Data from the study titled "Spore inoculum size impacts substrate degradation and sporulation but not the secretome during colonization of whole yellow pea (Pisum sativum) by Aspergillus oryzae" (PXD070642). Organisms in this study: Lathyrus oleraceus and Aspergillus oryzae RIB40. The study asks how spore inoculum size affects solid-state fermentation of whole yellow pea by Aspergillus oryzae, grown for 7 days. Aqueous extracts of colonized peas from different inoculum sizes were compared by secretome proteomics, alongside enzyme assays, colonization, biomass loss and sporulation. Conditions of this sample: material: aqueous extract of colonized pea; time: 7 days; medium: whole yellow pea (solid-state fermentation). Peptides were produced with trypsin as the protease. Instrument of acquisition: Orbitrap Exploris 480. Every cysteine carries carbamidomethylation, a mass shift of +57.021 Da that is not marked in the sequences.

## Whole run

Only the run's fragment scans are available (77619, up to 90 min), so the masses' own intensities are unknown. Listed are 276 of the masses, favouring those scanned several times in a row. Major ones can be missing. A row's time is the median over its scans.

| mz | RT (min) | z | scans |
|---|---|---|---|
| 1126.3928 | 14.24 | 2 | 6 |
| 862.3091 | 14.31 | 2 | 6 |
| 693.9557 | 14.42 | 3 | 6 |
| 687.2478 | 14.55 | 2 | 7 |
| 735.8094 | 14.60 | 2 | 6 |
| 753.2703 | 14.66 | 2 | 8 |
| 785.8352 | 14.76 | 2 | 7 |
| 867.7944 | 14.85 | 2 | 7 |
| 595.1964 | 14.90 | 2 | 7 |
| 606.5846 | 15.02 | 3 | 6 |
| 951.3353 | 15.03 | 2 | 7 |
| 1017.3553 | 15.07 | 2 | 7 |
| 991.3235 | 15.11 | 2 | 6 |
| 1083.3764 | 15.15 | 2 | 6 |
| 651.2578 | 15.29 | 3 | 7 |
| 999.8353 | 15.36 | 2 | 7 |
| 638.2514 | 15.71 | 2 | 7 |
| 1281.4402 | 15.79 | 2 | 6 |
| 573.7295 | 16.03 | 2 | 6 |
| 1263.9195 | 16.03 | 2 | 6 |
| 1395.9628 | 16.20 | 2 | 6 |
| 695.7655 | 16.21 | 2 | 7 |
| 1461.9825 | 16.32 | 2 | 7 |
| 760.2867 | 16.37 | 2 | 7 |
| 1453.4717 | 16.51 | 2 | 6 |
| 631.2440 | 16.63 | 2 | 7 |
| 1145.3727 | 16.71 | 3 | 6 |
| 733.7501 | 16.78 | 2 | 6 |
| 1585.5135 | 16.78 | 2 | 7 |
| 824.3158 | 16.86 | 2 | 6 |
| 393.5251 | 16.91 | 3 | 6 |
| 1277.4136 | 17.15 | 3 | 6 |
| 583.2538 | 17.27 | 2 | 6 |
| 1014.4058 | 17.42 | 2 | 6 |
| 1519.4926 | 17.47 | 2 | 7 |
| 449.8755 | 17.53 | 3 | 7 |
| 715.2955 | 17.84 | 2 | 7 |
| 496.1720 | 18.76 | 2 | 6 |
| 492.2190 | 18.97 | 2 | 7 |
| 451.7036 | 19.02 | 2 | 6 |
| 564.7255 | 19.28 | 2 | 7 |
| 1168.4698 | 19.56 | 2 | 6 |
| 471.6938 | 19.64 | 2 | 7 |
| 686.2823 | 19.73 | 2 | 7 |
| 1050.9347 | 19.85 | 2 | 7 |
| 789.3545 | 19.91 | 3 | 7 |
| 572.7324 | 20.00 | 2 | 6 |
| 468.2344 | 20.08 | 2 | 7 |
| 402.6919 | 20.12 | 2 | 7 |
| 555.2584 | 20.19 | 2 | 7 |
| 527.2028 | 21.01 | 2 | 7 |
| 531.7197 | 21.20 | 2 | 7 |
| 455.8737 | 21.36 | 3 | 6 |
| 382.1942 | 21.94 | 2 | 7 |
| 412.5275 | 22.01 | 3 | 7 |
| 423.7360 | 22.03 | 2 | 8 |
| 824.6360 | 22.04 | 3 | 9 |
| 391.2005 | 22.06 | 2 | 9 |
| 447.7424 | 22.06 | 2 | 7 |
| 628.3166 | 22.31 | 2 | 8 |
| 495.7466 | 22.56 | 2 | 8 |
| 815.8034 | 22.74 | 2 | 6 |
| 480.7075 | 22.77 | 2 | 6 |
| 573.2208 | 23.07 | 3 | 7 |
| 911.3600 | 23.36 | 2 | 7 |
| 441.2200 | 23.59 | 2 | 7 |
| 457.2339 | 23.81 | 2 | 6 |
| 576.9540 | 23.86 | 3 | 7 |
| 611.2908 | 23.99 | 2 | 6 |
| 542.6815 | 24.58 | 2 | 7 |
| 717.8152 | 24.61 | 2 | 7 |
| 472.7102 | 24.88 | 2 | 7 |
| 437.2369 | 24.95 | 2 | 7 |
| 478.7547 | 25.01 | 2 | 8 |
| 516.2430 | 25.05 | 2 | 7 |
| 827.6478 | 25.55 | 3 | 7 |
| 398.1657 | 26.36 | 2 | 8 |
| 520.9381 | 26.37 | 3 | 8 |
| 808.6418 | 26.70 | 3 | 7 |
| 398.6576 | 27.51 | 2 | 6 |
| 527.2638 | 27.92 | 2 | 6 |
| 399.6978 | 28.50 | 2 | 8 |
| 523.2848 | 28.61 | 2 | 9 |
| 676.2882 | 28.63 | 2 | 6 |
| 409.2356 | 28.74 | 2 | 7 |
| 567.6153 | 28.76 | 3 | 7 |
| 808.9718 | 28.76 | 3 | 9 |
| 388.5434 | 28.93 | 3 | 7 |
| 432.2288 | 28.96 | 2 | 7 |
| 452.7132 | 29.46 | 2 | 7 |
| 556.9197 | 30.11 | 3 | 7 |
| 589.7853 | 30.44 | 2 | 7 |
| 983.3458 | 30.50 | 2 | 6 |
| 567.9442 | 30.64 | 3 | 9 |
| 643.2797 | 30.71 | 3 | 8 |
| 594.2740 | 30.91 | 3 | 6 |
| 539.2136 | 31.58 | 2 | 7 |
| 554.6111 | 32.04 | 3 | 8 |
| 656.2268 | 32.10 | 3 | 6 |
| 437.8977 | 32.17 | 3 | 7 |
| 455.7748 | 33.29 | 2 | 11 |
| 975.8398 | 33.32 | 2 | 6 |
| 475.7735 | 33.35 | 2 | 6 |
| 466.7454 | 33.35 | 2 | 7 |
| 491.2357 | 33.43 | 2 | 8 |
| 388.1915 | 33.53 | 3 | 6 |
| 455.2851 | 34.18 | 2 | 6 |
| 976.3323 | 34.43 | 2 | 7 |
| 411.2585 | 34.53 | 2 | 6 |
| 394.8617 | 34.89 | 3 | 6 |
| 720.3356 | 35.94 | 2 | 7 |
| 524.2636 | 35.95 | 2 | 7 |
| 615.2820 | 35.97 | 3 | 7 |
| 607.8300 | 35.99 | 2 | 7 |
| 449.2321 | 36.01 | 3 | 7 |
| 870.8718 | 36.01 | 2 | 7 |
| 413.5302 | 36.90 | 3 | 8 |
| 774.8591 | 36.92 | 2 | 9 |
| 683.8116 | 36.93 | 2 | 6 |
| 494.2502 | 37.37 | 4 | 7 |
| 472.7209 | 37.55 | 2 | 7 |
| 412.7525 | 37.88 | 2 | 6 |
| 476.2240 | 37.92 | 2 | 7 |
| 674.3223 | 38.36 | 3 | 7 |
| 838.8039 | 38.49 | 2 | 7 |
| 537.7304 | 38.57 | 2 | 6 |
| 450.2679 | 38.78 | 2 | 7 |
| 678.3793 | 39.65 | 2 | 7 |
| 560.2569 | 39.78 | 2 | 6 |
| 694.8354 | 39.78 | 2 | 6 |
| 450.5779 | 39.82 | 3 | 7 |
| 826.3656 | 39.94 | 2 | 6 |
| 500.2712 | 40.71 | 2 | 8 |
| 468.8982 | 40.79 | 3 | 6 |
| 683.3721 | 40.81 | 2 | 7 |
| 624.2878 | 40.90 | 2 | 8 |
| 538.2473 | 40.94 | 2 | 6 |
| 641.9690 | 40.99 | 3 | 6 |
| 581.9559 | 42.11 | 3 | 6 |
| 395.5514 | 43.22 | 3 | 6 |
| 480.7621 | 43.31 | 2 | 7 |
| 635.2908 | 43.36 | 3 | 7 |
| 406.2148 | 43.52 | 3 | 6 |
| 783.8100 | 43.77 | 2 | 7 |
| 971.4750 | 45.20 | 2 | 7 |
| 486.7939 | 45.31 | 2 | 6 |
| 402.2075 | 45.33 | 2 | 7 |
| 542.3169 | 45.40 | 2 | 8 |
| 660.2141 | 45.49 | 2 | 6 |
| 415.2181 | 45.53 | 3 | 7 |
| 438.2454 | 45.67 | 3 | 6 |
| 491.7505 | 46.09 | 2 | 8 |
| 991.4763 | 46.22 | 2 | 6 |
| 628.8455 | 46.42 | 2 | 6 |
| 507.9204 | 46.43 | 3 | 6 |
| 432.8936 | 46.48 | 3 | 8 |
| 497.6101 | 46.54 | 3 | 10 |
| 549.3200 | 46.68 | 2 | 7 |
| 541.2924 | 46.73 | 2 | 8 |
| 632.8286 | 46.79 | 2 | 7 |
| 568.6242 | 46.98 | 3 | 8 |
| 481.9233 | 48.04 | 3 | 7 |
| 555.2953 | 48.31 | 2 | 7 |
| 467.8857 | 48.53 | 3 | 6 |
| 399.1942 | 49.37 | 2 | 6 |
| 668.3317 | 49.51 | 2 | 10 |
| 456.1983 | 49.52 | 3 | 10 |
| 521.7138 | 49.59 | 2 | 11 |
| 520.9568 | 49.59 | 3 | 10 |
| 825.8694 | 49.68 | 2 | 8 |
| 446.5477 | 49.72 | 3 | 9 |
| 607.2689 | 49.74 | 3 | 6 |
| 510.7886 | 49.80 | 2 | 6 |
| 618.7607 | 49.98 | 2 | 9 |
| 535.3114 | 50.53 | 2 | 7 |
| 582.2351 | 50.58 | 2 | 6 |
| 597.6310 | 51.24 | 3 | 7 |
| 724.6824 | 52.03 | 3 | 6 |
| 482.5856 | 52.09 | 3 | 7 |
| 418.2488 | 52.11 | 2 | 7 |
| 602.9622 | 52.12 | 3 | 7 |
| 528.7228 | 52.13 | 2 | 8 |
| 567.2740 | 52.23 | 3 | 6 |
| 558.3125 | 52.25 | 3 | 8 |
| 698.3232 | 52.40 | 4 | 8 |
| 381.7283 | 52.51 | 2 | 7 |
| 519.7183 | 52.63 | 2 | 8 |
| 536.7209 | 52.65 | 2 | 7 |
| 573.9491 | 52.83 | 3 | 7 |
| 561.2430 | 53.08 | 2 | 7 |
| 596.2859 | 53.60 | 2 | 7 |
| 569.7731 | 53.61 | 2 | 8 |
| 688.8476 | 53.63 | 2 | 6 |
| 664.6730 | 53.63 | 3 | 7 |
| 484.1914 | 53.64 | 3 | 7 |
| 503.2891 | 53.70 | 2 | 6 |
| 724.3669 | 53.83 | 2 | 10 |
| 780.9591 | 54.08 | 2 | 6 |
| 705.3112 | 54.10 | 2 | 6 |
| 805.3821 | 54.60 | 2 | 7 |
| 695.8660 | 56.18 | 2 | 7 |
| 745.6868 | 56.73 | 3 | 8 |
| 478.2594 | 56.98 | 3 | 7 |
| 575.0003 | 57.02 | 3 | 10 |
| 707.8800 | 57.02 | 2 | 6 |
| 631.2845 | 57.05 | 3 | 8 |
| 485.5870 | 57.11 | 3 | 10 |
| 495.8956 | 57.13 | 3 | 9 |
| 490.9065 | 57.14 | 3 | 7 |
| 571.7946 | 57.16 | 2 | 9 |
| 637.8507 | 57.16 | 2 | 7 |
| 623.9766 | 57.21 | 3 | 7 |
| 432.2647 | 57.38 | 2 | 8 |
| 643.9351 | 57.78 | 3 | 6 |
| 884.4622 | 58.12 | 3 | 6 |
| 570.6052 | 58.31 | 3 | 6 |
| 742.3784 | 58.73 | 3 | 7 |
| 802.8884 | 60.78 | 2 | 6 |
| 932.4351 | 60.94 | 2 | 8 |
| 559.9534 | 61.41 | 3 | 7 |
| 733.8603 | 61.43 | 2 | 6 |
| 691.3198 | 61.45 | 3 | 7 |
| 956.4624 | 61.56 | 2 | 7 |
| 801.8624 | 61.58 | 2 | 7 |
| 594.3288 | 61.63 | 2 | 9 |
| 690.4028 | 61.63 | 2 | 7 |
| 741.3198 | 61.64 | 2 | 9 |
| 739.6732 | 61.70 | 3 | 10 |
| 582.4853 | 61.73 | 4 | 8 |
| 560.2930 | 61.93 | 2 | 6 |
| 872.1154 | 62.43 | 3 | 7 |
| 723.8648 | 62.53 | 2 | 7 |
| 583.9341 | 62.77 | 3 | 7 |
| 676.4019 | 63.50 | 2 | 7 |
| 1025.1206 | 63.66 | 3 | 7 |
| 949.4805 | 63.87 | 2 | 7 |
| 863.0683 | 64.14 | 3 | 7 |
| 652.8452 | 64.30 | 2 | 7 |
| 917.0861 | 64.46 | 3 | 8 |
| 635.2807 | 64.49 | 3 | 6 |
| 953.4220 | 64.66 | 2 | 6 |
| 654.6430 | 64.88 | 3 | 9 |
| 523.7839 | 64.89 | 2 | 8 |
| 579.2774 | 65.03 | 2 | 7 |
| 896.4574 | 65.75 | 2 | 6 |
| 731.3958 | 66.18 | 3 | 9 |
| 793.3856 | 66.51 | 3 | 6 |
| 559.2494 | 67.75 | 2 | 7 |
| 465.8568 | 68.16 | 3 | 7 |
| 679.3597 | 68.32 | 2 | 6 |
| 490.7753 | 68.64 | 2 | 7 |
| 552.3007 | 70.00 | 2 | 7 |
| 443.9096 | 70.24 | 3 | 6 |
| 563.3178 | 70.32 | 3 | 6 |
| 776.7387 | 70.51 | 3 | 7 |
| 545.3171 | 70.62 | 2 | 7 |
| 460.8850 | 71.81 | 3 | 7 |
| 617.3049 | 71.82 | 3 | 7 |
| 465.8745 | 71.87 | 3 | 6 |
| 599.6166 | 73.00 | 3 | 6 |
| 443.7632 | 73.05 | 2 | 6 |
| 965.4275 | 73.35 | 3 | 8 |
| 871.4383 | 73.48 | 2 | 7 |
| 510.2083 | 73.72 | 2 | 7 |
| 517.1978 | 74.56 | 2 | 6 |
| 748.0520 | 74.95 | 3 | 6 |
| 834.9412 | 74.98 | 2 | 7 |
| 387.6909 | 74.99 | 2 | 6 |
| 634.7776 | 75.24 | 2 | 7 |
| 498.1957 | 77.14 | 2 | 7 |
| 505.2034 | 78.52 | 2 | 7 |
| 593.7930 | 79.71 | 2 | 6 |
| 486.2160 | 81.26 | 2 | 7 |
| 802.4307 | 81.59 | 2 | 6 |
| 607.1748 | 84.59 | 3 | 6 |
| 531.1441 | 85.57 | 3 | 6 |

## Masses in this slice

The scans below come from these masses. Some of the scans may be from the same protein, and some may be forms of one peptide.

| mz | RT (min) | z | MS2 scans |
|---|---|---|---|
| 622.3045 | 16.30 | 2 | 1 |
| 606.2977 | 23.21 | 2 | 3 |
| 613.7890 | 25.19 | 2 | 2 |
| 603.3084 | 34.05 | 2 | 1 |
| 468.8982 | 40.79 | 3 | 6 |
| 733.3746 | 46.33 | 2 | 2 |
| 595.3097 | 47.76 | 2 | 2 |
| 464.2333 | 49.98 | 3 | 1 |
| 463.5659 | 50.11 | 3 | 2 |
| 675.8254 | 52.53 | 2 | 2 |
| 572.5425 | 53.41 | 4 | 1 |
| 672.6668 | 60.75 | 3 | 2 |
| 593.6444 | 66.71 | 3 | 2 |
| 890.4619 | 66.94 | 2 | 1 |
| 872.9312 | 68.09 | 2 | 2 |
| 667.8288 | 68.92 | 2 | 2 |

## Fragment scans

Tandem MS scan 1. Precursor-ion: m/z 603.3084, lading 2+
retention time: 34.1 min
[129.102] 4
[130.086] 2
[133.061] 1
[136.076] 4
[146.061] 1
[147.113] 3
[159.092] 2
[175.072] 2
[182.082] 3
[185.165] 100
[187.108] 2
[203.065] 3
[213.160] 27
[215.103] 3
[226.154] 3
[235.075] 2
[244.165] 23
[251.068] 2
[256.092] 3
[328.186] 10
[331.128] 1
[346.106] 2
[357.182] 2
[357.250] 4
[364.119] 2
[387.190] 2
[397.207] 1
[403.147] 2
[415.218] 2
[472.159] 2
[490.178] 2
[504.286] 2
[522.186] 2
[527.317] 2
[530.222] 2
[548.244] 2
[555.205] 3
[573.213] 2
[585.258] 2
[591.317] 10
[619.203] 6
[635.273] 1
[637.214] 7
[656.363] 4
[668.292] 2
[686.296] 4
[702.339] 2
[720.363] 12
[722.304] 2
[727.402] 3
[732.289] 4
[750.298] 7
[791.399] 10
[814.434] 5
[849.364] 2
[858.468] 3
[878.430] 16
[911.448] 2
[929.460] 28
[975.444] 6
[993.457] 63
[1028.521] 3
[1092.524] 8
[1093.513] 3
Identified fragments: 129.102 is y1-H2O+, 130.086 is y1-NH3+, 147.113 is y1+, 175.072 is int DS-CO, 185.165 is a2+, 187.108 is int VD-CO, 203.065 is int DS, 213.160 is b2+, 215.103 is int VD, 226.154 is y2-H2O+, 235.075 is int SM[Oxidation], 244.165 is y2+, 328.186 is b3+, 346.106 is int ESM[Oxidation]-H2O, 357.250 is y3+, 364.119 is int ESM[Oxidation], 397.207 is b4-H2O+, 403.147 is int DSAE, 415.218 is b4+, 504.286 is y4+, 527.317 is y5-CH4SO+, 591.317 is y5+, 656.363 is y6-CH4SO+, 720.363 is y6+, 727.402 is y7-CH4SO+, 791.399 is y7+, 814.434 is y8-CH4SO+, 849.364 is b8+, 878.430 is y8+, 929.460 is y9-CH4SO+, 975.444 is y9-H2O+, 993.457 is y9+, 1028.521 is y10-CH4SO+, 1092.524 is y10+
Call: LVDSAESM[Oxidation]IPK
Assignment confidence: very high, 99%
Runners-up: n/a
Source protein: Dipeptidyl peptidase 3 (AO090023000980, Q2UG48)

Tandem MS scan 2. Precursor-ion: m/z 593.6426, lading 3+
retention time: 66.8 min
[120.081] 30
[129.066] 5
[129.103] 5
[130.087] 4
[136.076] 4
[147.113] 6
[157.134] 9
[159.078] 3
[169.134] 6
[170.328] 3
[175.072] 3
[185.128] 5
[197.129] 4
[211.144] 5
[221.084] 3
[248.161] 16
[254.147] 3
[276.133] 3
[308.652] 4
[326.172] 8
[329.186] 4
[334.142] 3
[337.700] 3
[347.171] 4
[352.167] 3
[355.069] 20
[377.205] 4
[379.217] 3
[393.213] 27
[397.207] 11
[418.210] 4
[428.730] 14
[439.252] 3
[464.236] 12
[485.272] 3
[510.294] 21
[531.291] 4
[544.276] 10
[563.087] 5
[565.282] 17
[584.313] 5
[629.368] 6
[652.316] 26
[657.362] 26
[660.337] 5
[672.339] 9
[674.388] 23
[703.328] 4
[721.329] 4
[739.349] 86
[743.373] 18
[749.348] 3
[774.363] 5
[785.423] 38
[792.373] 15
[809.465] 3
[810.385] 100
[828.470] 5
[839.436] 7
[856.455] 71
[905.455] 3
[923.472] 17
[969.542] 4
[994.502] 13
Identified fragments: 120.081 is immonium F, 129.103 is y1-H2O+, 130.087 is y1-NH3+, 147.113 is y1+, 157.134 is int AL-CO, 159.078 is int AS, 169.134 is int PV-CO, 175.072 is int SS, 185.128 is int AL, 197.129 is int PV, 211.144 is b2+, 248.161 is y2+, 276.133 is int FQ, 326.172 is int PVE, 347.171 is int AFQ, 377.205 is y3+, 397.207 is int PVEA, 418.210 is int AFQA, 439.252 is b4+, 464.236 is y4+, 510.294 is b5+, 544.276 is int PVEAF, 565.282 is y5+, 629.368 is a6+, 652.316 is y6+, 657.362 is b6+, 672.339 is int PVEAFQ, 739.349 is y7+, 785.423 is b7+, 792.373 is y8-H2O+, 810.385 is y8+, 839.436 is b8-NH3+, 856.455 is b8+, 905.455 is y9-H2O+, 923.472 is y9+, 969.542 is b9+, 994.502 is y10+
Call: LPVEAFQALASSTSETK
Assignment confidence: very high, 99%
Runners-up: n/a
Source protein: Dipeptidyl peptidase 3 (AO090023000980, Q2UG48)

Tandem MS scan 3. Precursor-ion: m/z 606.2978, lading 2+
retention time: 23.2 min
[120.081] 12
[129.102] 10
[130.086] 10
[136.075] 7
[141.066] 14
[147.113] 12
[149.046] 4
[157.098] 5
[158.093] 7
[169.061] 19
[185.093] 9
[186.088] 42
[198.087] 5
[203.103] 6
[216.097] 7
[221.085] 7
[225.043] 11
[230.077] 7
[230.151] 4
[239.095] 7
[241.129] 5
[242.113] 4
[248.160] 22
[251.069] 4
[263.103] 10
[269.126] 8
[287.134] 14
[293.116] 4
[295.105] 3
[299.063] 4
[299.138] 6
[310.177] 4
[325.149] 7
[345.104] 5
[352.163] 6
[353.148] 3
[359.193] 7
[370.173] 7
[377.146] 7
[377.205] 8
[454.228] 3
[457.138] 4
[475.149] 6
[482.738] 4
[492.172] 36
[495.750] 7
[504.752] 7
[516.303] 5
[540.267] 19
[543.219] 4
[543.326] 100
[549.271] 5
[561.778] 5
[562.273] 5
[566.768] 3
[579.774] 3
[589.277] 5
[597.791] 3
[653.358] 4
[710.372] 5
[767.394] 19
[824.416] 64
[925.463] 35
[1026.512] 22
Identified fragments: 129.102 is y1-H2O+, 130.086 is y1-NH3+, 136.075 is immonium Y, 147.113 is y1+, 158.093 is a2+, 169.061 is b2-NH3+, 185.093 is int TT-H2O, 186.088 is b2+, 198.087 is int NT-H2O, 203.103 is int TT, 216.097 is int NT, 230.151 is y2-H2O+, 248.160 is y2+, 269.126 is b3-H2O+, 287.134 is b3+, 293.116 is int YE, 359.193 is y3-H2O+, 370.173 is b4-H2O+, 377.205 is y3+, 454.228 is y9-H2O++, 504.752 is y10-H2O++, 540.267 is y4+, 561.778 is y11-H2O++, 562.273 is y11-NH3++, 597.791 is parent-NH3++, 710.372 is y6+, 767.394 is y7+, 824.416 is y8+, 925.463 is y9+, 1026.512 is y10+
Call: ANTTGGGIYETK
Assignment confidence: very high, 99%
Runners-up: n/a
Source protein: Dipeptidyl peptidase 3 (AO090023000980, Q2UG48)

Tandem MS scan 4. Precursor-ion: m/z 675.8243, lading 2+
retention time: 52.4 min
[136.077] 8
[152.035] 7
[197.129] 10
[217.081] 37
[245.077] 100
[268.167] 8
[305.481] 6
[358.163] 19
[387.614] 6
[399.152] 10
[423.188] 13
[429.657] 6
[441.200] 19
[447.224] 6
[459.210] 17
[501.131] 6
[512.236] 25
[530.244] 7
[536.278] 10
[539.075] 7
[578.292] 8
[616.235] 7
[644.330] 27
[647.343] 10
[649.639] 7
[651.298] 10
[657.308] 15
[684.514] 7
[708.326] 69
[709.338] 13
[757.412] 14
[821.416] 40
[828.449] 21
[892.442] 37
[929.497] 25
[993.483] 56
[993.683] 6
Identified fragments: 217.081 is a2+, 245.077 is b2+, 358.163 is b3+, 423.188 is y3+, 441.200 is b4-H2O+, 459.210 is b4+, 512.236 is b5-H2O+, 530.244 is b5+, 536.278 is y4+, 651.298 is y5+, 708.326 is y6+, 757.412 is y7-CH4SO+, 821.416 is y7+, 828.449 is y8-CH4SO+, 892.442 is y8+, 929.497 is y9-CH4SO+, 993.483 is y9+
Call: DEITAIGDLM[Oxidation]EK
Assignment confidence: very high, 99%
Runners-up: n/a
Source protein: Dipeptidyl peptidase 3 (AO090023000980, Q2UG48)

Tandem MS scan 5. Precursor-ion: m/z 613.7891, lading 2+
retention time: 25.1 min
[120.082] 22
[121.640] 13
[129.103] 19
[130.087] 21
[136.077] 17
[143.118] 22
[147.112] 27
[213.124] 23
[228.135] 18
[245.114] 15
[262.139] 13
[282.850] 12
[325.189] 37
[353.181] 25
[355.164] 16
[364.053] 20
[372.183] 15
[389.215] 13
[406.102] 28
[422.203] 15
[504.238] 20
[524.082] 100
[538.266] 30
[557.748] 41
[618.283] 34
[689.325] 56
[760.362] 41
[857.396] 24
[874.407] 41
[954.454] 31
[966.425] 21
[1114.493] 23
Identified fragments: 129.103 is y1-H2O+, 130.087 is y1-NH3+, 147.112 is y1+, 325.189 is a4+, 353.181 is b4+, 372.183 is y3-NH3+, 389.215 is y3+, 504.238 is y4+, 538.266 is b6+, 618.283 is y5+, 689.325 is y6+, 760.362 is y7+, 874.407 is y8+
Call: [Gln->pyro-Glu]-QAGLNAANDNQK
Assignment confidence: very high, 99%
Runners-up: n/a
Source protein: Dipeptidyl peptidase 3 (AO090023000980, Q2UG48)

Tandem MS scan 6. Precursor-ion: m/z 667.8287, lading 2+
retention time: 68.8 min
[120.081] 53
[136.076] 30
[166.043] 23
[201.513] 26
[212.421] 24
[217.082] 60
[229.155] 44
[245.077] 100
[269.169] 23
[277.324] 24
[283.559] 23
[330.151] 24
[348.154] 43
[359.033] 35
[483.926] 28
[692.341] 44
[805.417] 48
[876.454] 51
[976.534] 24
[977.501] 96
Relative to scan 4, this peptide measures about 15.99 Da lighter. The peaks in common include that scan's b2+. Moved by the same mass: that scan's y6+ to 692.341, y7+ to 805.417, y8+ to 876.454, y9+ to 977.501.
Identified fragments: 217.082 is a2+, 245.077 is b2+, 692.341 is y6+, 805.417 is y7+, 876.454 is y8+, 977.501 is y9+
Call: DEITAIGDLMEK
Assignment confidence: high, 90%
Runners-up: n/a
Source protein: Dipeptidyl peptidase 3 (AO090023000980, Q2UG48)

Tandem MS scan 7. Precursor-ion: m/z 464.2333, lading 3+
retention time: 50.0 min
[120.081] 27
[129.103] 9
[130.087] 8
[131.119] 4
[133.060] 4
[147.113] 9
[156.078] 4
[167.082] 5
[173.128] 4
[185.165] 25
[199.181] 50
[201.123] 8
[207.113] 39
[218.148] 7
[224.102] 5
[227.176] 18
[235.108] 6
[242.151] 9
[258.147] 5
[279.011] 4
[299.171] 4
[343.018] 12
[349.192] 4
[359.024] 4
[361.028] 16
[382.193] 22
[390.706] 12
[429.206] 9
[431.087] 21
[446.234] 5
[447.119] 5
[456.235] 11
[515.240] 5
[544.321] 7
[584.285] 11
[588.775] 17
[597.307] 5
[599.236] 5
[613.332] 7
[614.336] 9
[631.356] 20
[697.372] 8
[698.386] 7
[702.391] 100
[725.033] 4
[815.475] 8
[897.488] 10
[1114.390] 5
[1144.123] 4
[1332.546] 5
Identified fragments: 120.081 is immonium F, 129.103 is y1-H2O+, 130.087 is y1-NH3+, 147.113 is y1+, 185.165 is a2+, 201.123 is y2-NH3+, 218.148 is y2+, 349.192 is y3+, 429.206 is y7++, 456.235 is b8++, 515.240 is y9++, 588.775 is y10++
Call: LVFGDHIEEMAK at M+2
Assignment confidence: very high, 99%
Runners-up: n/a
Source protein: Dipeptidyl peptidase 3 (AO090023000980, Q2UG48)

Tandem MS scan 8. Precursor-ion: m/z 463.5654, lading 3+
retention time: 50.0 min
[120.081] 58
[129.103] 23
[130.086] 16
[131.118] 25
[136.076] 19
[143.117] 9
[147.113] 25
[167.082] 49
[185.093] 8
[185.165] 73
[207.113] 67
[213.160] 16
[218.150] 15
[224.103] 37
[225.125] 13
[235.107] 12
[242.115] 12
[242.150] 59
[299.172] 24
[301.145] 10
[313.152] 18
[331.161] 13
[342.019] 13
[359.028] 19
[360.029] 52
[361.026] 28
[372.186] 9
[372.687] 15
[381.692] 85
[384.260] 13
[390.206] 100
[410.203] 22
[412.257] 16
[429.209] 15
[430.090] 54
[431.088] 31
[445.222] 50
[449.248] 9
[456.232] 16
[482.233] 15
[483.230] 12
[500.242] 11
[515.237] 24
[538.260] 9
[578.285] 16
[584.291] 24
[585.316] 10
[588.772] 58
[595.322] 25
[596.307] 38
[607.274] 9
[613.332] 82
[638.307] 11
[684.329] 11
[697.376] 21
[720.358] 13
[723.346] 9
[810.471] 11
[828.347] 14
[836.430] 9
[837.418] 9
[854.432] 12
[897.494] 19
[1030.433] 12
Identified fragments: 120.081 is immonium F, 129.103 is y1-H2O+, 130.086 is y1-NH3+, 147.113 is y1+, 185.165 is a2+, 213.160 is b2+, 218.150 is y2+, 429.209 is y7++, 456.232 is b8++, 515.237 is y9++, 588.772 is y10++, 607.274 is y5+, 638.307 is y11++, 720.358 is y6+
Call: LVFGDHIEEMAK
Assignment confidence: very high, 99%
Runners-up: n/a
Source protein: Dipeptidyl peptidase 3 (AO090023000980, Q2UG48)

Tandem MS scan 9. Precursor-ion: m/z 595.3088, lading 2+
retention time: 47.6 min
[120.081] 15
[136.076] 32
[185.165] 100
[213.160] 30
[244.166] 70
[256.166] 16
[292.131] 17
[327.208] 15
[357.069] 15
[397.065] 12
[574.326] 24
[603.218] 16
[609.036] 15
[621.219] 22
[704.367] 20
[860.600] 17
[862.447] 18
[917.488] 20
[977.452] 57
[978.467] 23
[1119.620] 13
Compared with scan 1, this peptide measures about 16.00 Da lighter. Recurring here: that scan's b2+ and y2+. Moved by the same mass: that scan's y6+ to 704.367, y8+ to 862.447, y9+ to 977.452.
Identified fragments: 185.165 is a2+, 213.160 is b2+, 244.166 is y2+, 704.367 is y6+, 862.447 is y8+, 977.452 is y9+
Call: LVDSAESMIPK
Assignment confidence: high, 90%
Runners-up: n/a
Source protein: Dipeptidyl peptidase 3 (AO090023000980, Q2UG48)

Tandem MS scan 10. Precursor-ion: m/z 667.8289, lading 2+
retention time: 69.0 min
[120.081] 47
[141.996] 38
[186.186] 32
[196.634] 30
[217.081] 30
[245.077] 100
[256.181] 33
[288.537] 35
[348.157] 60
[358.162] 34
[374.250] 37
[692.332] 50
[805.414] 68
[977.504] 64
The same precursor as scan 6 and at about the same time. The peaks in common include scan 6's b2+, y6+, y7+ and y9+.
Identified fragments: 217.081 is a2+, 245.077 is b2+, 358.162 is b3+, 692.332 is y6+, 805.414 is y7+, 977.504 is y9+
Call: DEITAIGDLMEK
Assignment confidence: high, 90%
Runners-up: n/a
Source protein: Dipeptidyl peptidase 3 (AO090023000980, Q2UG48)

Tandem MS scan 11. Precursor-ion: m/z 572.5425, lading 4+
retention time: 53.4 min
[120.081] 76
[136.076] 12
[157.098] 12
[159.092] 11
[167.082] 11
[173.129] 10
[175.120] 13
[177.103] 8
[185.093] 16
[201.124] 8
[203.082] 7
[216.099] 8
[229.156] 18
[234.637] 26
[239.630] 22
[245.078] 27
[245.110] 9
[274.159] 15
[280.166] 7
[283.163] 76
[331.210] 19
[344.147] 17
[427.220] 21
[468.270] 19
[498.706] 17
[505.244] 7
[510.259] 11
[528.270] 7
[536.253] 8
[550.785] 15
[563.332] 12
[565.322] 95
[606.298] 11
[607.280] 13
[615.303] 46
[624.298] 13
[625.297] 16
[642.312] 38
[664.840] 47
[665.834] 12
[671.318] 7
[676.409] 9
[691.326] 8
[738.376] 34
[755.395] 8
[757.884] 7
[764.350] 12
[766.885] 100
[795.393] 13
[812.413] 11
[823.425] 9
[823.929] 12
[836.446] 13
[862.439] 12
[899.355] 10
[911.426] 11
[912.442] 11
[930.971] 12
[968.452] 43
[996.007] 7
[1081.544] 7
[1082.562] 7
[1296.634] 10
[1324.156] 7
Identified fragments: 120.081 is immonium F, 136.076 is immonium Y, 157.098 is a2+, 167.082 is b2-H2O+, 173.129 is int SL-CO, 175.120 is y1+, 185.093 is b2+, 201.124 is int SL, 216.099 is int TN, 234.637 is y4++, 280.166 is b3-H2O+, 283.163 is y5++, 331.210 is y3+, 427.220 is b4+, 468.270 is y4+, 510.259 is b5-H2O+, 528.270 is b5+, 550.785 is y9++, 565.322 is y5+, 606.298 is y10-H2O++, 615.303 is y10++, 624.298 is b6-H2O+, 642.312 is b6+, 664.840 is y11++, 738.376 is y12++, 755.395 is b7+, 757.884 is y13-H2O++, 766.885 is y13++, 795.393 is b8-NH3+, 812.413 is b8+, 823.425 is y14++, 823.929 is y14++ iso1, 836.446 is y7+, 930.971 is y16++, 1082.562 is y9-H2O+
Call: PSLETNIGFVETYRDPHGVR
Assignment confidence: very high, 99%
Runners-up: n/a
Source protein: Dipeptidyl peptidase 3 (AO090023000980, Q2UG48)

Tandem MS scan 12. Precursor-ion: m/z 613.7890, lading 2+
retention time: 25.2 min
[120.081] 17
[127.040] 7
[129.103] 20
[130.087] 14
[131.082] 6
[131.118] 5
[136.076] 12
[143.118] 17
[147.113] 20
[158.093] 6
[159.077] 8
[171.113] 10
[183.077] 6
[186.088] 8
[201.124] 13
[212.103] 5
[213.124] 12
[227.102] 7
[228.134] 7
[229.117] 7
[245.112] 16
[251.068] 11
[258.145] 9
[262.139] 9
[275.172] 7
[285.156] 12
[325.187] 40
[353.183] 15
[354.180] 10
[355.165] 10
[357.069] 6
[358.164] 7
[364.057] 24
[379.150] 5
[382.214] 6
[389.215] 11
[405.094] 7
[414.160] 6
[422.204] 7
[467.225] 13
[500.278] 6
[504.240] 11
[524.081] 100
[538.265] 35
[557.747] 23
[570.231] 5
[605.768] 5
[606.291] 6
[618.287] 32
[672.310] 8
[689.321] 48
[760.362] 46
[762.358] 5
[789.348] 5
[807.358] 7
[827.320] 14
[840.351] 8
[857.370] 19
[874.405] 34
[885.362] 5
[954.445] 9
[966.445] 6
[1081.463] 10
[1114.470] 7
The same precursor as scan 5 and at about the same time. Shared peaks include scan 5's b6+, y1+, y3+, y4+, y5+, y6+, y7+ and y8+.
Identified fragments: 129.103 is y1-H2O+, 130.087 is y1-NH3+, 147.113 is y1+, 183.077 is b2+, 212.103 is a3+, 258.145 is y2-NH3+, 275.172 is y2+, 285.156 is int GLN, 325.187 is a4+, 353.183 is b4+, 389.215 is y3+, 467.225 is b5+, 504.240 is y4+, 538.265 is b6+, 618.287 is y5+, 689.321 is y6+, 760.362 is y7+, 857.370 is y8-NH3+, 874.405 is y8+
Call: [Gln->pyro-Glu]-QAGLNAANDNQK
Assignment confidence: very high, 99%
Runners-up: n/a
Source protein: Dipeptidyl peptidase 3 (AO090023000980, Q2UG48)

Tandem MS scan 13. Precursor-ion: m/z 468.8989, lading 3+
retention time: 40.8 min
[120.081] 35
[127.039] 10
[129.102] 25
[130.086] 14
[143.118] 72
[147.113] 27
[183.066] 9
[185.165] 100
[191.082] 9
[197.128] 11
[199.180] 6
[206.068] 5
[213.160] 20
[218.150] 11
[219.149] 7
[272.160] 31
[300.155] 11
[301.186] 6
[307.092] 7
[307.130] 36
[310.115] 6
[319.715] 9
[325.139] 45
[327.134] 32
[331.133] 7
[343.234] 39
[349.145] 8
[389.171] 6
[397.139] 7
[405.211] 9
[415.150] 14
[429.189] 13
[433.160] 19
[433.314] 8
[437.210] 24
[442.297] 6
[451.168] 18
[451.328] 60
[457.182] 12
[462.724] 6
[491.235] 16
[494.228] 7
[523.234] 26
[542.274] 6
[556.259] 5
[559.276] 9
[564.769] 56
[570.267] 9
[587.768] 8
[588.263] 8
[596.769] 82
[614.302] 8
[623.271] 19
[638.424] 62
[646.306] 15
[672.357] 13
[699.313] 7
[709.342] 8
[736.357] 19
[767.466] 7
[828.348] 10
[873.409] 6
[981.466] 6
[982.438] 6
Compared with scan 8, this peptide measures about 16.00 Da heavier. Shared peaks include that scan's b2+, y1+ and y2+. Moved by the same mass, divided by the ion's charge: scan 8's y5+ to 623.271, y6+ to 736.357, y7++ to 437.210, y9++ to 523.234, y10++ to 596.769.
Identified fragments: 120.081 is immonium F, 129.102 is y1-H2O+, 130.086 is y1-NH3+, 147.113 is y1+, 185.165 is a2+, 213.160 is b2+, 218.150 is y2+, 301.186 is y3-CH4SO+, 310.115 is int GDH, 405.211 is y7-CH4SO++, 437.210 is y7++, 457.182 is int FGDH, 491.235 is y9-CH4SO++, 494.228 is y4+, 523.234 is y9++, 559.276 is y5-CH4SO+, 564.769 is y10-CH4SO++, 587.768 is y10-H2O++, 596.769 is y10++, 614.302 is y11-CH4SO++, 623.271 is y5+, 646.306 is y11++, 672.357 is y6-CH4SO+, 736.357 is y6+, 873.409 is y7+, 981.466 is y9-CH4SO+
Call: LVFGDHIEEM[Oxidation]AK
Assignment confidence: very high, 99%
Runners-up: n/a
Source protein: Dipeptidyl peptidase 3 (AO090023000980, Q2UG48)

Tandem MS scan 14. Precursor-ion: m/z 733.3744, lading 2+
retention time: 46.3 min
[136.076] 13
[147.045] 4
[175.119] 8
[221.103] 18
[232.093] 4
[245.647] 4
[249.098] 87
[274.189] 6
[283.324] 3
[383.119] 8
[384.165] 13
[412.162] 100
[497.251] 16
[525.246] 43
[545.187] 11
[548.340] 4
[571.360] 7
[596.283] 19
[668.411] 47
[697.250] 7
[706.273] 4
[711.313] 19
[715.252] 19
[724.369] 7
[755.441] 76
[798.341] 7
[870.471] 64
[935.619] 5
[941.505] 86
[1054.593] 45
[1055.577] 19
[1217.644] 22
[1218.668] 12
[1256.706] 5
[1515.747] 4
Identified fragments: 136.076 is immonium Y, 175.119 is y1+, 221.103 is a2+, 249.098 is b2+, 274.189 is y2+, 384.165 is a3+, 412.162 is b3+, 497.251 is a4+, 525.246 is b4+, 571.360 is y5+, 596.283 is b5+, 668.411 is y6+, 711.313 is b6+, 724.369 is parent-H2O++, 755.441 is y7+, 798.341 is b7+, 870.471 is y8+, 941.505 is y9+, 1054.593 is y10+, 1217.644 is y11+
Call: [Gln->pyro-Glu]-QHYLADSPPTVVR
Assignment confidence: very high, 99%
Runners-up: n/a
Source protein: Dipeptidyl peptidase 3 (AO090023000980, Q2UG48)

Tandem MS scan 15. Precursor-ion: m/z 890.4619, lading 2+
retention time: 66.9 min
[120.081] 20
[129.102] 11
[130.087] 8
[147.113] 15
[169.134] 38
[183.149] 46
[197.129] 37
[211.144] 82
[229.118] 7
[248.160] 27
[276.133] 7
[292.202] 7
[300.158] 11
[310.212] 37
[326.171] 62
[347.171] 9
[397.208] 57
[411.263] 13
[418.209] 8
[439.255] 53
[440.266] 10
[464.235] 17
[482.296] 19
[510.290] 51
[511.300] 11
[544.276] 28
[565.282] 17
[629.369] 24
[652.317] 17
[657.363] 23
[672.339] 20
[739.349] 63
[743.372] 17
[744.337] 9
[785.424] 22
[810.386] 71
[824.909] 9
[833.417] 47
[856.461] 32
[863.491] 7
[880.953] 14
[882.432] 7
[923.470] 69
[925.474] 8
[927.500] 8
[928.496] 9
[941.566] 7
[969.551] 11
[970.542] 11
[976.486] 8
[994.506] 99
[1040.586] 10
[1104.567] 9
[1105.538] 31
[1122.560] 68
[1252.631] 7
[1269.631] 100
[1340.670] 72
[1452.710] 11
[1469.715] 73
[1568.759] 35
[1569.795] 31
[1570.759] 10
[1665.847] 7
Identified fragments: 120.081 is immonium F, 129.102 is y1-H2O+, 130.087 is y1-NH3+, 147.113 is y1+, 169.134 is int PV-CO, 183.149 is a2+, 197.129 is int PV, 211.144 is b2+, 229.118 is int VE, 248.160 is y2+, 276.133 is int FQ, 292.202 is b3-H2O+, 300.158 is int VEA, 310.212 is b3+, 326.171 is int PVE, 347.171 is int AFQ, 397.208 is int PVEA, 411.263 is a4+, 418.209 is int AFQA, 439.255 is b4+, 464.235 is y4+, 482.296 is a5+, 510.290 is b5+, 544.276 is int PVEAF, 565.282 is y5+, 629.369 is a6+, 652.317 is y6+, 657.363 is b6+, 672.339 is int PVEAFQ, 739.349 is y7+, 785.424 is b7+, 810.386 is y8+, 824.909 is y16-NH3++, 833.417 is y16++, 856.461 is b8+, 880.953 is parent-H2O++, 923.470 is y9+, 969.551 is b9+, 976.486 is y10-H2O+, 994.506 is y10+, 1040.586 is b10+, 1104.567 is y11-H2O+, 1105.538 is y11-NH3+, 1122.560 is y11+, 1269.631 is y12+, 1340.670 is y13+, 1452.710 is y14-NH3+, 1469.715 is y14+, 1568.759 is y15+, 1665.847 is y16+
Call: LPVEAFQALASSTSETK at M+1
Assignment confidence: very high, 99%
Runners-up: n/a
Source protein: Dipeptidyl peptidase 3 (AO090023000980, Q2UG48)

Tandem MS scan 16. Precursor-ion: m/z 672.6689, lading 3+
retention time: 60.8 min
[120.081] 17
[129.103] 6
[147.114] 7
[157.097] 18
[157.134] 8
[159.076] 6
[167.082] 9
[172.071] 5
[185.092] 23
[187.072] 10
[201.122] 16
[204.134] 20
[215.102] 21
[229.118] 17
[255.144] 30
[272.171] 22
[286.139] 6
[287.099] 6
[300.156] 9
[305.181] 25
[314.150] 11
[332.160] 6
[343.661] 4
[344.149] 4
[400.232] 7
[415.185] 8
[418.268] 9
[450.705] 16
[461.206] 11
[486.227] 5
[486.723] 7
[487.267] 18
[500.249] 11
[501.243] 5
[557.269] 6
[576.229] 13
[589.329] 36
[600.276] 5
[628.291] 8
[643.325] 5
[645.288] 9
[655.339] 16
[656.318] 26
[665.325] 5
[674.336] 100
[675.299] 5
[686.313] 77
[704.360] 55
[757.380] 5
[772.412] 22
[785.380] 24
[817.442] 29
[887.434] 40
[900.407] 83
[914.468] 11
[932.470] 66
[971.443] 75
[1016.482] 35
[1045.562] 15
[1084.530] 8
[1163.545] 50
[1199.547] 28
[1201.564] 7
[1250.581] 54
Identified fragments: 129.103 is y1-H2O+, 147.114 is y1+, 159.076 is int TG, 172.071 is int GN, 187.072 is int GE, 201.122 is y4-NH3++, 204.134 is y2+, 215.102 is int VD, 229.118 is int DL, 286.139 is int DLG, 287.099 is int DGN, 300.156 is int LGE, 305.181 is y3+, 343.661 is b6++, 415.185 is int DLGE, 418.268 is y4+, 450.705 is b8++, 486.227 is b9++, 500.249 is b4+, 557.269 is b5+, 589.329 is y6+, 600.276 is b11++, 686.313 is b6+, 704.360 is y7+, 757.380 is a7+, 785.380 is b7+, 817.442 is y8+, 900.407 is b8+, 914.468 is y9-H2O+, 932.470 is y9+, 971.443 is b9+, 1045.562 is y10+, 1084.530 is b10+, 1199.547 is b11+
Call: DRDLGEVDALDLDGNLTGK
Assignment confidence: very high, 99%
Runners-up: n/a
Source protein: Dipeptidyl peptidase 3 (AO090023000980, Q2UG48)

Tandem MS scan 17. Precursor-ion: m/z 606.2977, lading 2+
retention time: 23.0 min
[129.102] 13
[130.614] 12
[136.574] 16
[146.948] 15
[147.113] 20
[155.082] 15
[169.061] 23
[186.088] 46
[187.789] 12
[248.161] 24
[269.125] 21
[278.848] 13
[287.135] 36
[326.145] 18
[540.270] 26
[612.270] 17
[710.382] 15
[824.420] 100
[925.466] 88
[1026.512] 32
Same precursor as scan 3 and at about the same time. The peaks in common include scan 3's b3+, y1+, y2+, y4+, y6+, y8+, y9+ and y10+.
Identified fragments: 129.102 is y1-H2O+, 147.113 is y1+, 169.061 is b2-NH3+, 186.088 is b2+, 248.161 is y2+, 269.125 is b3-H2O+, 287.135 is b3+, 540.270 is y4+, 710.382 is y6+, 824.420 is y8+, 925.466 is y9+, 1026.512 is y10+
Call: ANTTGGGIYETK
Assignment confidence: very high, 99%
Runners-up: n/a
Source protein: Dipeptidyl peptidase 3 (AO090023000980, Q2UG48)

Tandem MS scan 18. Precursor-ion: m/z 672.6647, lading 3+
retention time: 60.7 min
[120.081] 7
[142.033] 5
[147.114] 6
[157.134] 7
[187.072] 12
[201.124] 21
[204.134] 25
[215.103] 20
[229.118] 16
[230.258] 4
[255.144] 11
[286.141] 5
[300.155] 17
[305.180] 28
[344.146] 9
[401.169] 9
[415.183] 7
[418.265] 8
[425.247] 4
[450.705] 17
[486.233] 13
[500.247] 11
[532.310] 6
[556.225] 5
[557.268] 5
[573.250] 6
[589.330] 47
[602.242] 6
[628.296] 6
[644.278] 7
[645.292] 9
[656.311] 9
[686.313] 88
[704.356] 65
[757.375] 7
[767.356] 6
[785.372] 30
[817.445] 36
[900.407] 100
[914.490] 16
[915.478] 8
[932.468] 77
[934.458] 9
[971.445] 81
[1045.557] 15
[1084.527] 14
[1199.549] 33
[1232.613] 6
Same precursor as scan 16 and at about the same time. Shared peaks include that scan's y2+, y3+, y4+, y6+, y7+, y8+, y9+ and y10+.
Identified fragments: 147.114 is y1+, 187.072 is int GE, 201.124 is y4-NH3++, 204.134 is y2+, 215.103 is int VD, 229.118 is int DL, 286.141 is int DLG, 300.155 is int LGE, 305.180 is y3+, 344.146 is int EVD, 401.169 is int GEVD, 415.183 is int DLGE, 418.265 is y4+, 450.705 is b8++, 486.233 is b9++, 500.247 is b4+, 532.310 is y5+, 557.268 is b5+, 589.330 is y6+, 686.313 is b6+, 704.356 is y7+, 767.356 is b7-H2O+, 785.372 is b7+, 817.445 is y8+, 900.407 is b8+, 932.468 is y9+, 971.445 is b9+, 1045.557 is y10+, 1084.527 is b10+, 1199.549 is b11+
Call: DRDLGEVDALDLDGNLTGK
Assignment confidence: very high, 99%
Runners-up: n/a
Source protein: Dipeptidyl peptidase 3 (AO090023000980, Q2UG48)

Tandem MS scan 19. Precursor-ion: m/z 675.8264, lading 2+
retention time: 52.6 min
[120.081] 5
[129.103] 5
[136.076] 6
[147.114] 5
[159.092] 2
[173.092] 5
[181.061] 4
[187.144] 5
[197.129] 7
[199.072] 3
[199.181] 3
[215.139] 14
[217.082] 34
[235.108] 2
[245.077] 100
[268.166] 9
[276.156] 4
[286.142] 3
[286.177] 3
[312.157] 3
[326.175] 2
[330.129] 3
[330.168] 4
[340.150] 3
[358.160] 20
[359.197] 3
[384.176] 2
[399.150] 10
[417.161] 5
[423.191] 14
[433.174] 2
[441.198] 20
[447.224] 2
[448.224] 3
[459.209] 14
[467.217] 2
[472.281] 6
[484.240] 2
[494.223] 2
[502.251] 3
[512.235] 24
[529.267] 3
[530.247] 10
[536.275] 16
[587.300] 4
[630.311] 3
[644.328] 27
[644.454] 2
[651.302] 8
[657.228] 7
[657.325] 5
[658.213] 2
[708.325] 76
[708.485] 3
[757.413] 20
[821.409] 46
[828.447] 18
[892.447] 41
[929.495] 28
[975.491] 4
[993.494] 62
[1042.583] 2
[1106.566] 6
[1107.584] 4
Same precursor as scan 4 and at about the same time. The peaks in common include scan 4's b5+, y3+, y4+, y5+, y6+, y7+, y8+ and y9+.
Identified fragments: 129.103 is y1-H2O+, 147.114 is y1+, 173.092 is int TA, 187.144 is int IT-CO, 197.129 is int IT-H2O, 215.139 is int IT, 217.082 is a2+, 245.077 is b2+, 268.166 is int ITA-H2O, 276.156 is y2+, 286.142 is int IGD, 286.177 is int ITA, 330.168 is a3+, 340.150 is b3-H2O+, 358.160 is b3+, 423.191 is y3+, 433.174 is int GDLM[Oxidation], 441.198 is b4-H2O+, 459.209 is b4+, 502.251 is a5+, 512.235 is b5-H2O+, 530.247 is b5+, 536.275 is y4+, 587.300 is y5-CH4SO+, 644.328 is y6-CH4SO+, 651.302 is y5+, 708.325 is y6+, 757.413 is y7-CH4SO+, 821.409 is y7+, 828.447 is y8-CH4SO+, 892.447 is y8+, 929.495 is y9-CH4SO+, 975.491 is y9-H2O+, 993.494 is y9+, 1042.583 is y10-CH4SO+
Call: DEITAIGDLM[Oxidation]EK
Assignment confidence: very high, 99%
Runners-up: n/a
Source protein: Dipeptidyl peptidase 3 (AO090023000980, Q2UG48)

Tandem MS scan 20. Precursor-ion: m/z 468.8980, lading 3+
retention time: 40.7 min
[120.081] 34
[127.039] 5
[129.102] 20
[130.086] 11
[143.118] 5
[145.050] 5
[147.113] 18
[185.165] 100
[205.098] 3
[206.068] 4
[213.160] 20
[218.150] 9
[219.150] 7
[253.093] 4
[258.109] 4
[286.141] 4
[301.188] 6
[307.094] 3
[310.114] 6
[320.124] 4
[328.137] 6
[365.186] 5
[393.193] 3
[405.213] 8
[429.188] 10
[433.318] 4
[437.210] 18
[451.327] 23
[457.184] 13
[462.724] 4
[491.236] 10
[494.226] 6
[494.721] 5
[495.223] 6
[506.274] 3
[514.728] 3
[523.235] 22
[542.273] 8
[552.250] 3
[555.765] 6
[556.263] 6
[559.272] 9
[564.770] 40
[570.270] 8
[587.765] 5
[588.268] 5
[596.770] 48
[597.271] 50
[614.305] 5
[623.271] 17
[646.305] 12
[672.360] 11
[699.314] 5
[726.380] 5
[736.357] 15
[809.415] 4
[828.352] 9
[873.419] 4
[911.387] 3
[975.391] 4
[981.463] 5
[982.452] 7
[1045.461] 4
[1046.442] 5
Same precursor as scan 13 and at about the same time. Recurring here: that scan's y4+, y5+, y6+, y7+, y7++, y9++, y10++ and y11++.
Identified fragments: 120.081 is immonium F, 129.102 is y1-H2O+, 130.086 is y1-NH3+, 147.113 is y1+, 185.165 is a2+, 205.098 is int FG, 213.160 is b2+, 218.150 is y2+, 253.093 is int DH, 301.188 is y3-CH4SO+, 310.114 is int GDH, 320.124 is int FGD, 365.186 is y3+, 405.213 is y7-CH4SO++, 437.210 is y7++, 457.184 is int FGDH, 462.724 is y8-CH4SO++, 491.236 is y9-CH4SO++, 494.226 is y4+, 494.721 is y8++, 495.223 is int DHIE, 523.235 is y9++, 559.272 is y5-CH4SO+, 564.770 is y10-CH4SO++, 587.765 is y10-H2O++, 588.268 is y10-H2O++ iso1, 596.770 is y10++, 597.271 is y10++ iso1, 614.305 is y11-CH4SO++, 623.271 is y5+, 646.305 is y11++, 672.360 is y6-CH4SO+, 736.357 is y6+, 809.415 is y7-CH4SO+, 873.419 is y7+, 981.463 is y9-CH4SO+, 1045.461 is y9+
Call: LVFGDHIEEM[Oxidation]AK
Assignment confidence: very high, 99%
Runners-up: n/a
Source protein: Dipeptidyl peptidase 3 (AO090023000980, Q2UG48)

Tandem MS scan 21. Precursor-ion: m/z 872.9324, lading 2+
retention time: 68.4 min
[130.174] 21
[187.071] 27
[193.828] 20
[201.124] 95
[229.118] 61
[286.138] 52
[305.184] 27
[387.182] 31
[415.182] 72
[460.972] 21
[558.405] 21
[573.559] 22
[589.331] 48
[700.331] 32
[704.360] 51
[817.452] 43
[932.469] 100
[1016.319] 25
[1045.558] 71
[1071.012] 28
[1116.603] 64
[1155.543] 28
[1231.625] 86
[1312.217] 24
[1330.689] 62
Against scan 18, this peptide measures about 271.12 Da lighter. Shared peaks include scan 18's y3+, y6+, y7+, y8+, y9+ and y10+. Shifted by that mass: that scan's b4+ to 229.118 (b2+ here), b5+ to 286.138 (b3+ here), b6+ to 415.182 (b4+ here).
Identified fragments: 187.071 is int GE, 201.124 is a2+, 229.118 is b2+, 286.138 is b3+, 305.184 is y3+, 415.182 is b4+, 589.331 is y6+, 704.360 is y7+, 817.452 is y8+, 932.469 is y9+, 1045.558 is y10+, 1116.603 is y11+, 1231.625 is y12+, 1330.689 is y13+
Call: DLGEVDALDLDGNLTGK
Assignment confidence: very high, 99%
Runners-up: n/a
Source protein: Dipeptidyl peptidase 3 (AO090023000980, Q2UG48)

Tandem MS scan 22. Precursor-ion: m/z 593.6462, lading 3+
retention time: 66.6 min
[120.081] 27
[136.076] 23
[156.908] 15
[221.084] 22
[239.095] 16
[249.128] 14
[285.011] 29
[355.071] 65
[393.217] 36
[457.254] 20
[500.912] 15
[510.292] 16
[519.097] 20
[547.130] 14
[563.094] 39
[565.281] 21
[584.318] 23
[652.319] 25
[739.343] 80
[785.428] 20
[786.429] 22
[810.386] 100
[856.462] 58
Same precursor as scan 2 and at about the same time. Recurring here: scan 2's b5+, b7+, b8+, y5+, y6+, y7+ and y8+.
Identified fragments: 120.081 is immonium F, 510.292 is b5+, 565.281 is y5+, 652.319 is y6+, 739.343 is y7+, 785.428 is b7+, 810.386 is y8+, 856.462 is b8+
Call: LPVEAFQALASSTSETK
Assignment confidence: high, 90%
Runners-up: n/a
Source protein: Dipeptidyl peptidase 3 (AO090023000980, Q2UG48)

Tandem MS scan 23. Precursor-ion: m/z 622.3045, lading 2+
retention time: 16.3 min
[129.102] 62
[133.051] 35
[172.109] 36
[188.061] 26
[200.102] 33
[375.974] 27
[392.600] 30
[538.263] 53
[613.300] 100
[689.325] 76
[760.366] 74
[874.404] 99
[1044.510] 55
Relative to scan 5, this peptide measures about 17.03 Da heavier. The peaks in common include that scan's y6+, y7+ and y8+.
Identified fragments: 129.102 is y1-H2O+, 172.109 is a2+, 200.102 is b2+, 538.263 is b6-NH3+, 613.300 is parent-H2O++, 689.325 is y6+, 760.366 is y7+, 874.404 is y8+, 1044.510 is y10+
Call: QAGLNAANDNQK
Assignment confidence: high, 90%
Runners-up: n/a
Source protein: Dipeptidyl peptidase 3 (AO090023000980, Q2UG48)

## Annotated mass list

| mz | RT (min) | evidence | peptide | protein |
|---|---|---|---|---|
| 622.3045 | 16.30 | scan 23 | QAGLNAANDNQK | Dipeptidyl peptidase 3 (Q2UG48) |
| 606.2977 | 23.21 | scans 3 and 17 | ANTTGGGIYETK | Dipeptidyl peptidase 3 (Q2UG48) |
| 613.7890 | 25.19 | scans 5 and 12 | [Gln->pyro-Glu]-QAGLNAANDNQK | Dipeptidyl peptidase 3 (Q2UG48) |
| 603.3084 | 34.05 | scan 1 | LVDSAESM[Oxidation]IPK | Dipeptidyl peptidase 3 (Q2UG48) |
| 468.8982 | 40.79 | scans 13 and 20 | LVFGDHIEEM[Oxidation]AK | Dipeptidyl peptidase 3 (Q2UG48) |
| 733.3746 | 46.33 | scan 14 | [Gln->pyro-Glu]-QHYLADSPPTVVR | Dipeptidyl peptidase 3 (Q2UG48) |
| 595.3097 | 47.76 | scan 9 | LVDSAESMIPK | Dipeptidyl peptidase 3 (Q2UG48) |
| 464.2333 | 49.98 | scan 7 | LVFGDHIEEMAK at M+2 | Dipeptidyl peptidase 3 (Q2UG48) |
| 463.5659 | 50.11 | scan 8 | LVFGDHIEEMAK | Dipeptidyl peptidase 3 (Q2UG48) |
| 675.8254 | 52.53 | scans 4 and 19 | DEITAIGDLM[Oxidation]EK | Dipeptidyl peptidase 3 (Q2UG48) |
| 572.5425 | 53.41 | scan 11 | PSLETNIGFVETYRDPHGVR | Dipeptidyl peptidase 3 (Q2UG48) |
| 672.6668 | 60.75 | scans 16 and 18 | DRDLGEVDALDLDGNLTGK | Dipeptidyl peptidase 3 (Q2UG48) |
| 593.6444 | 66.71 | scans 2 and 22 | LPVEAFQALASSTSETK | Dipeptidyl peptidase 3 (Q2UG48) |
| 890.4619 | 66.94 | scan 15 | LPVEAFQALASSTSETK at M+1 | Dipeptidyl peptidase 3 (Q2UG48) |
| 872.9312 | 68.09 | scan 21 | DLGEVDALDLDGNLTGK | Dipeptidyl peptidase 3 (Q2UG48) |
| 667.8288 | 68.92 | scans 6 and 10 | DEITAIGDLMEK | Dipeptidyl peptidase 3 (Q2UG48) |

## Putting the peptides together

- Scans 1, 2, 3, 4, 5, 6, 7, 8, 9, 10, 11, 12, 13, 14, 15, 16, 17, 18, 19, 20, 21, 22 and 23: 10 peptides of Dipeptidyl peptidase 3 (AO090023000980, Q2UG48). These scans cover residues 7-19, 121-137, 143-154, 182-193, 226-244, 248-259, 266-277, 308-327 and 348-358 of its 707 residues.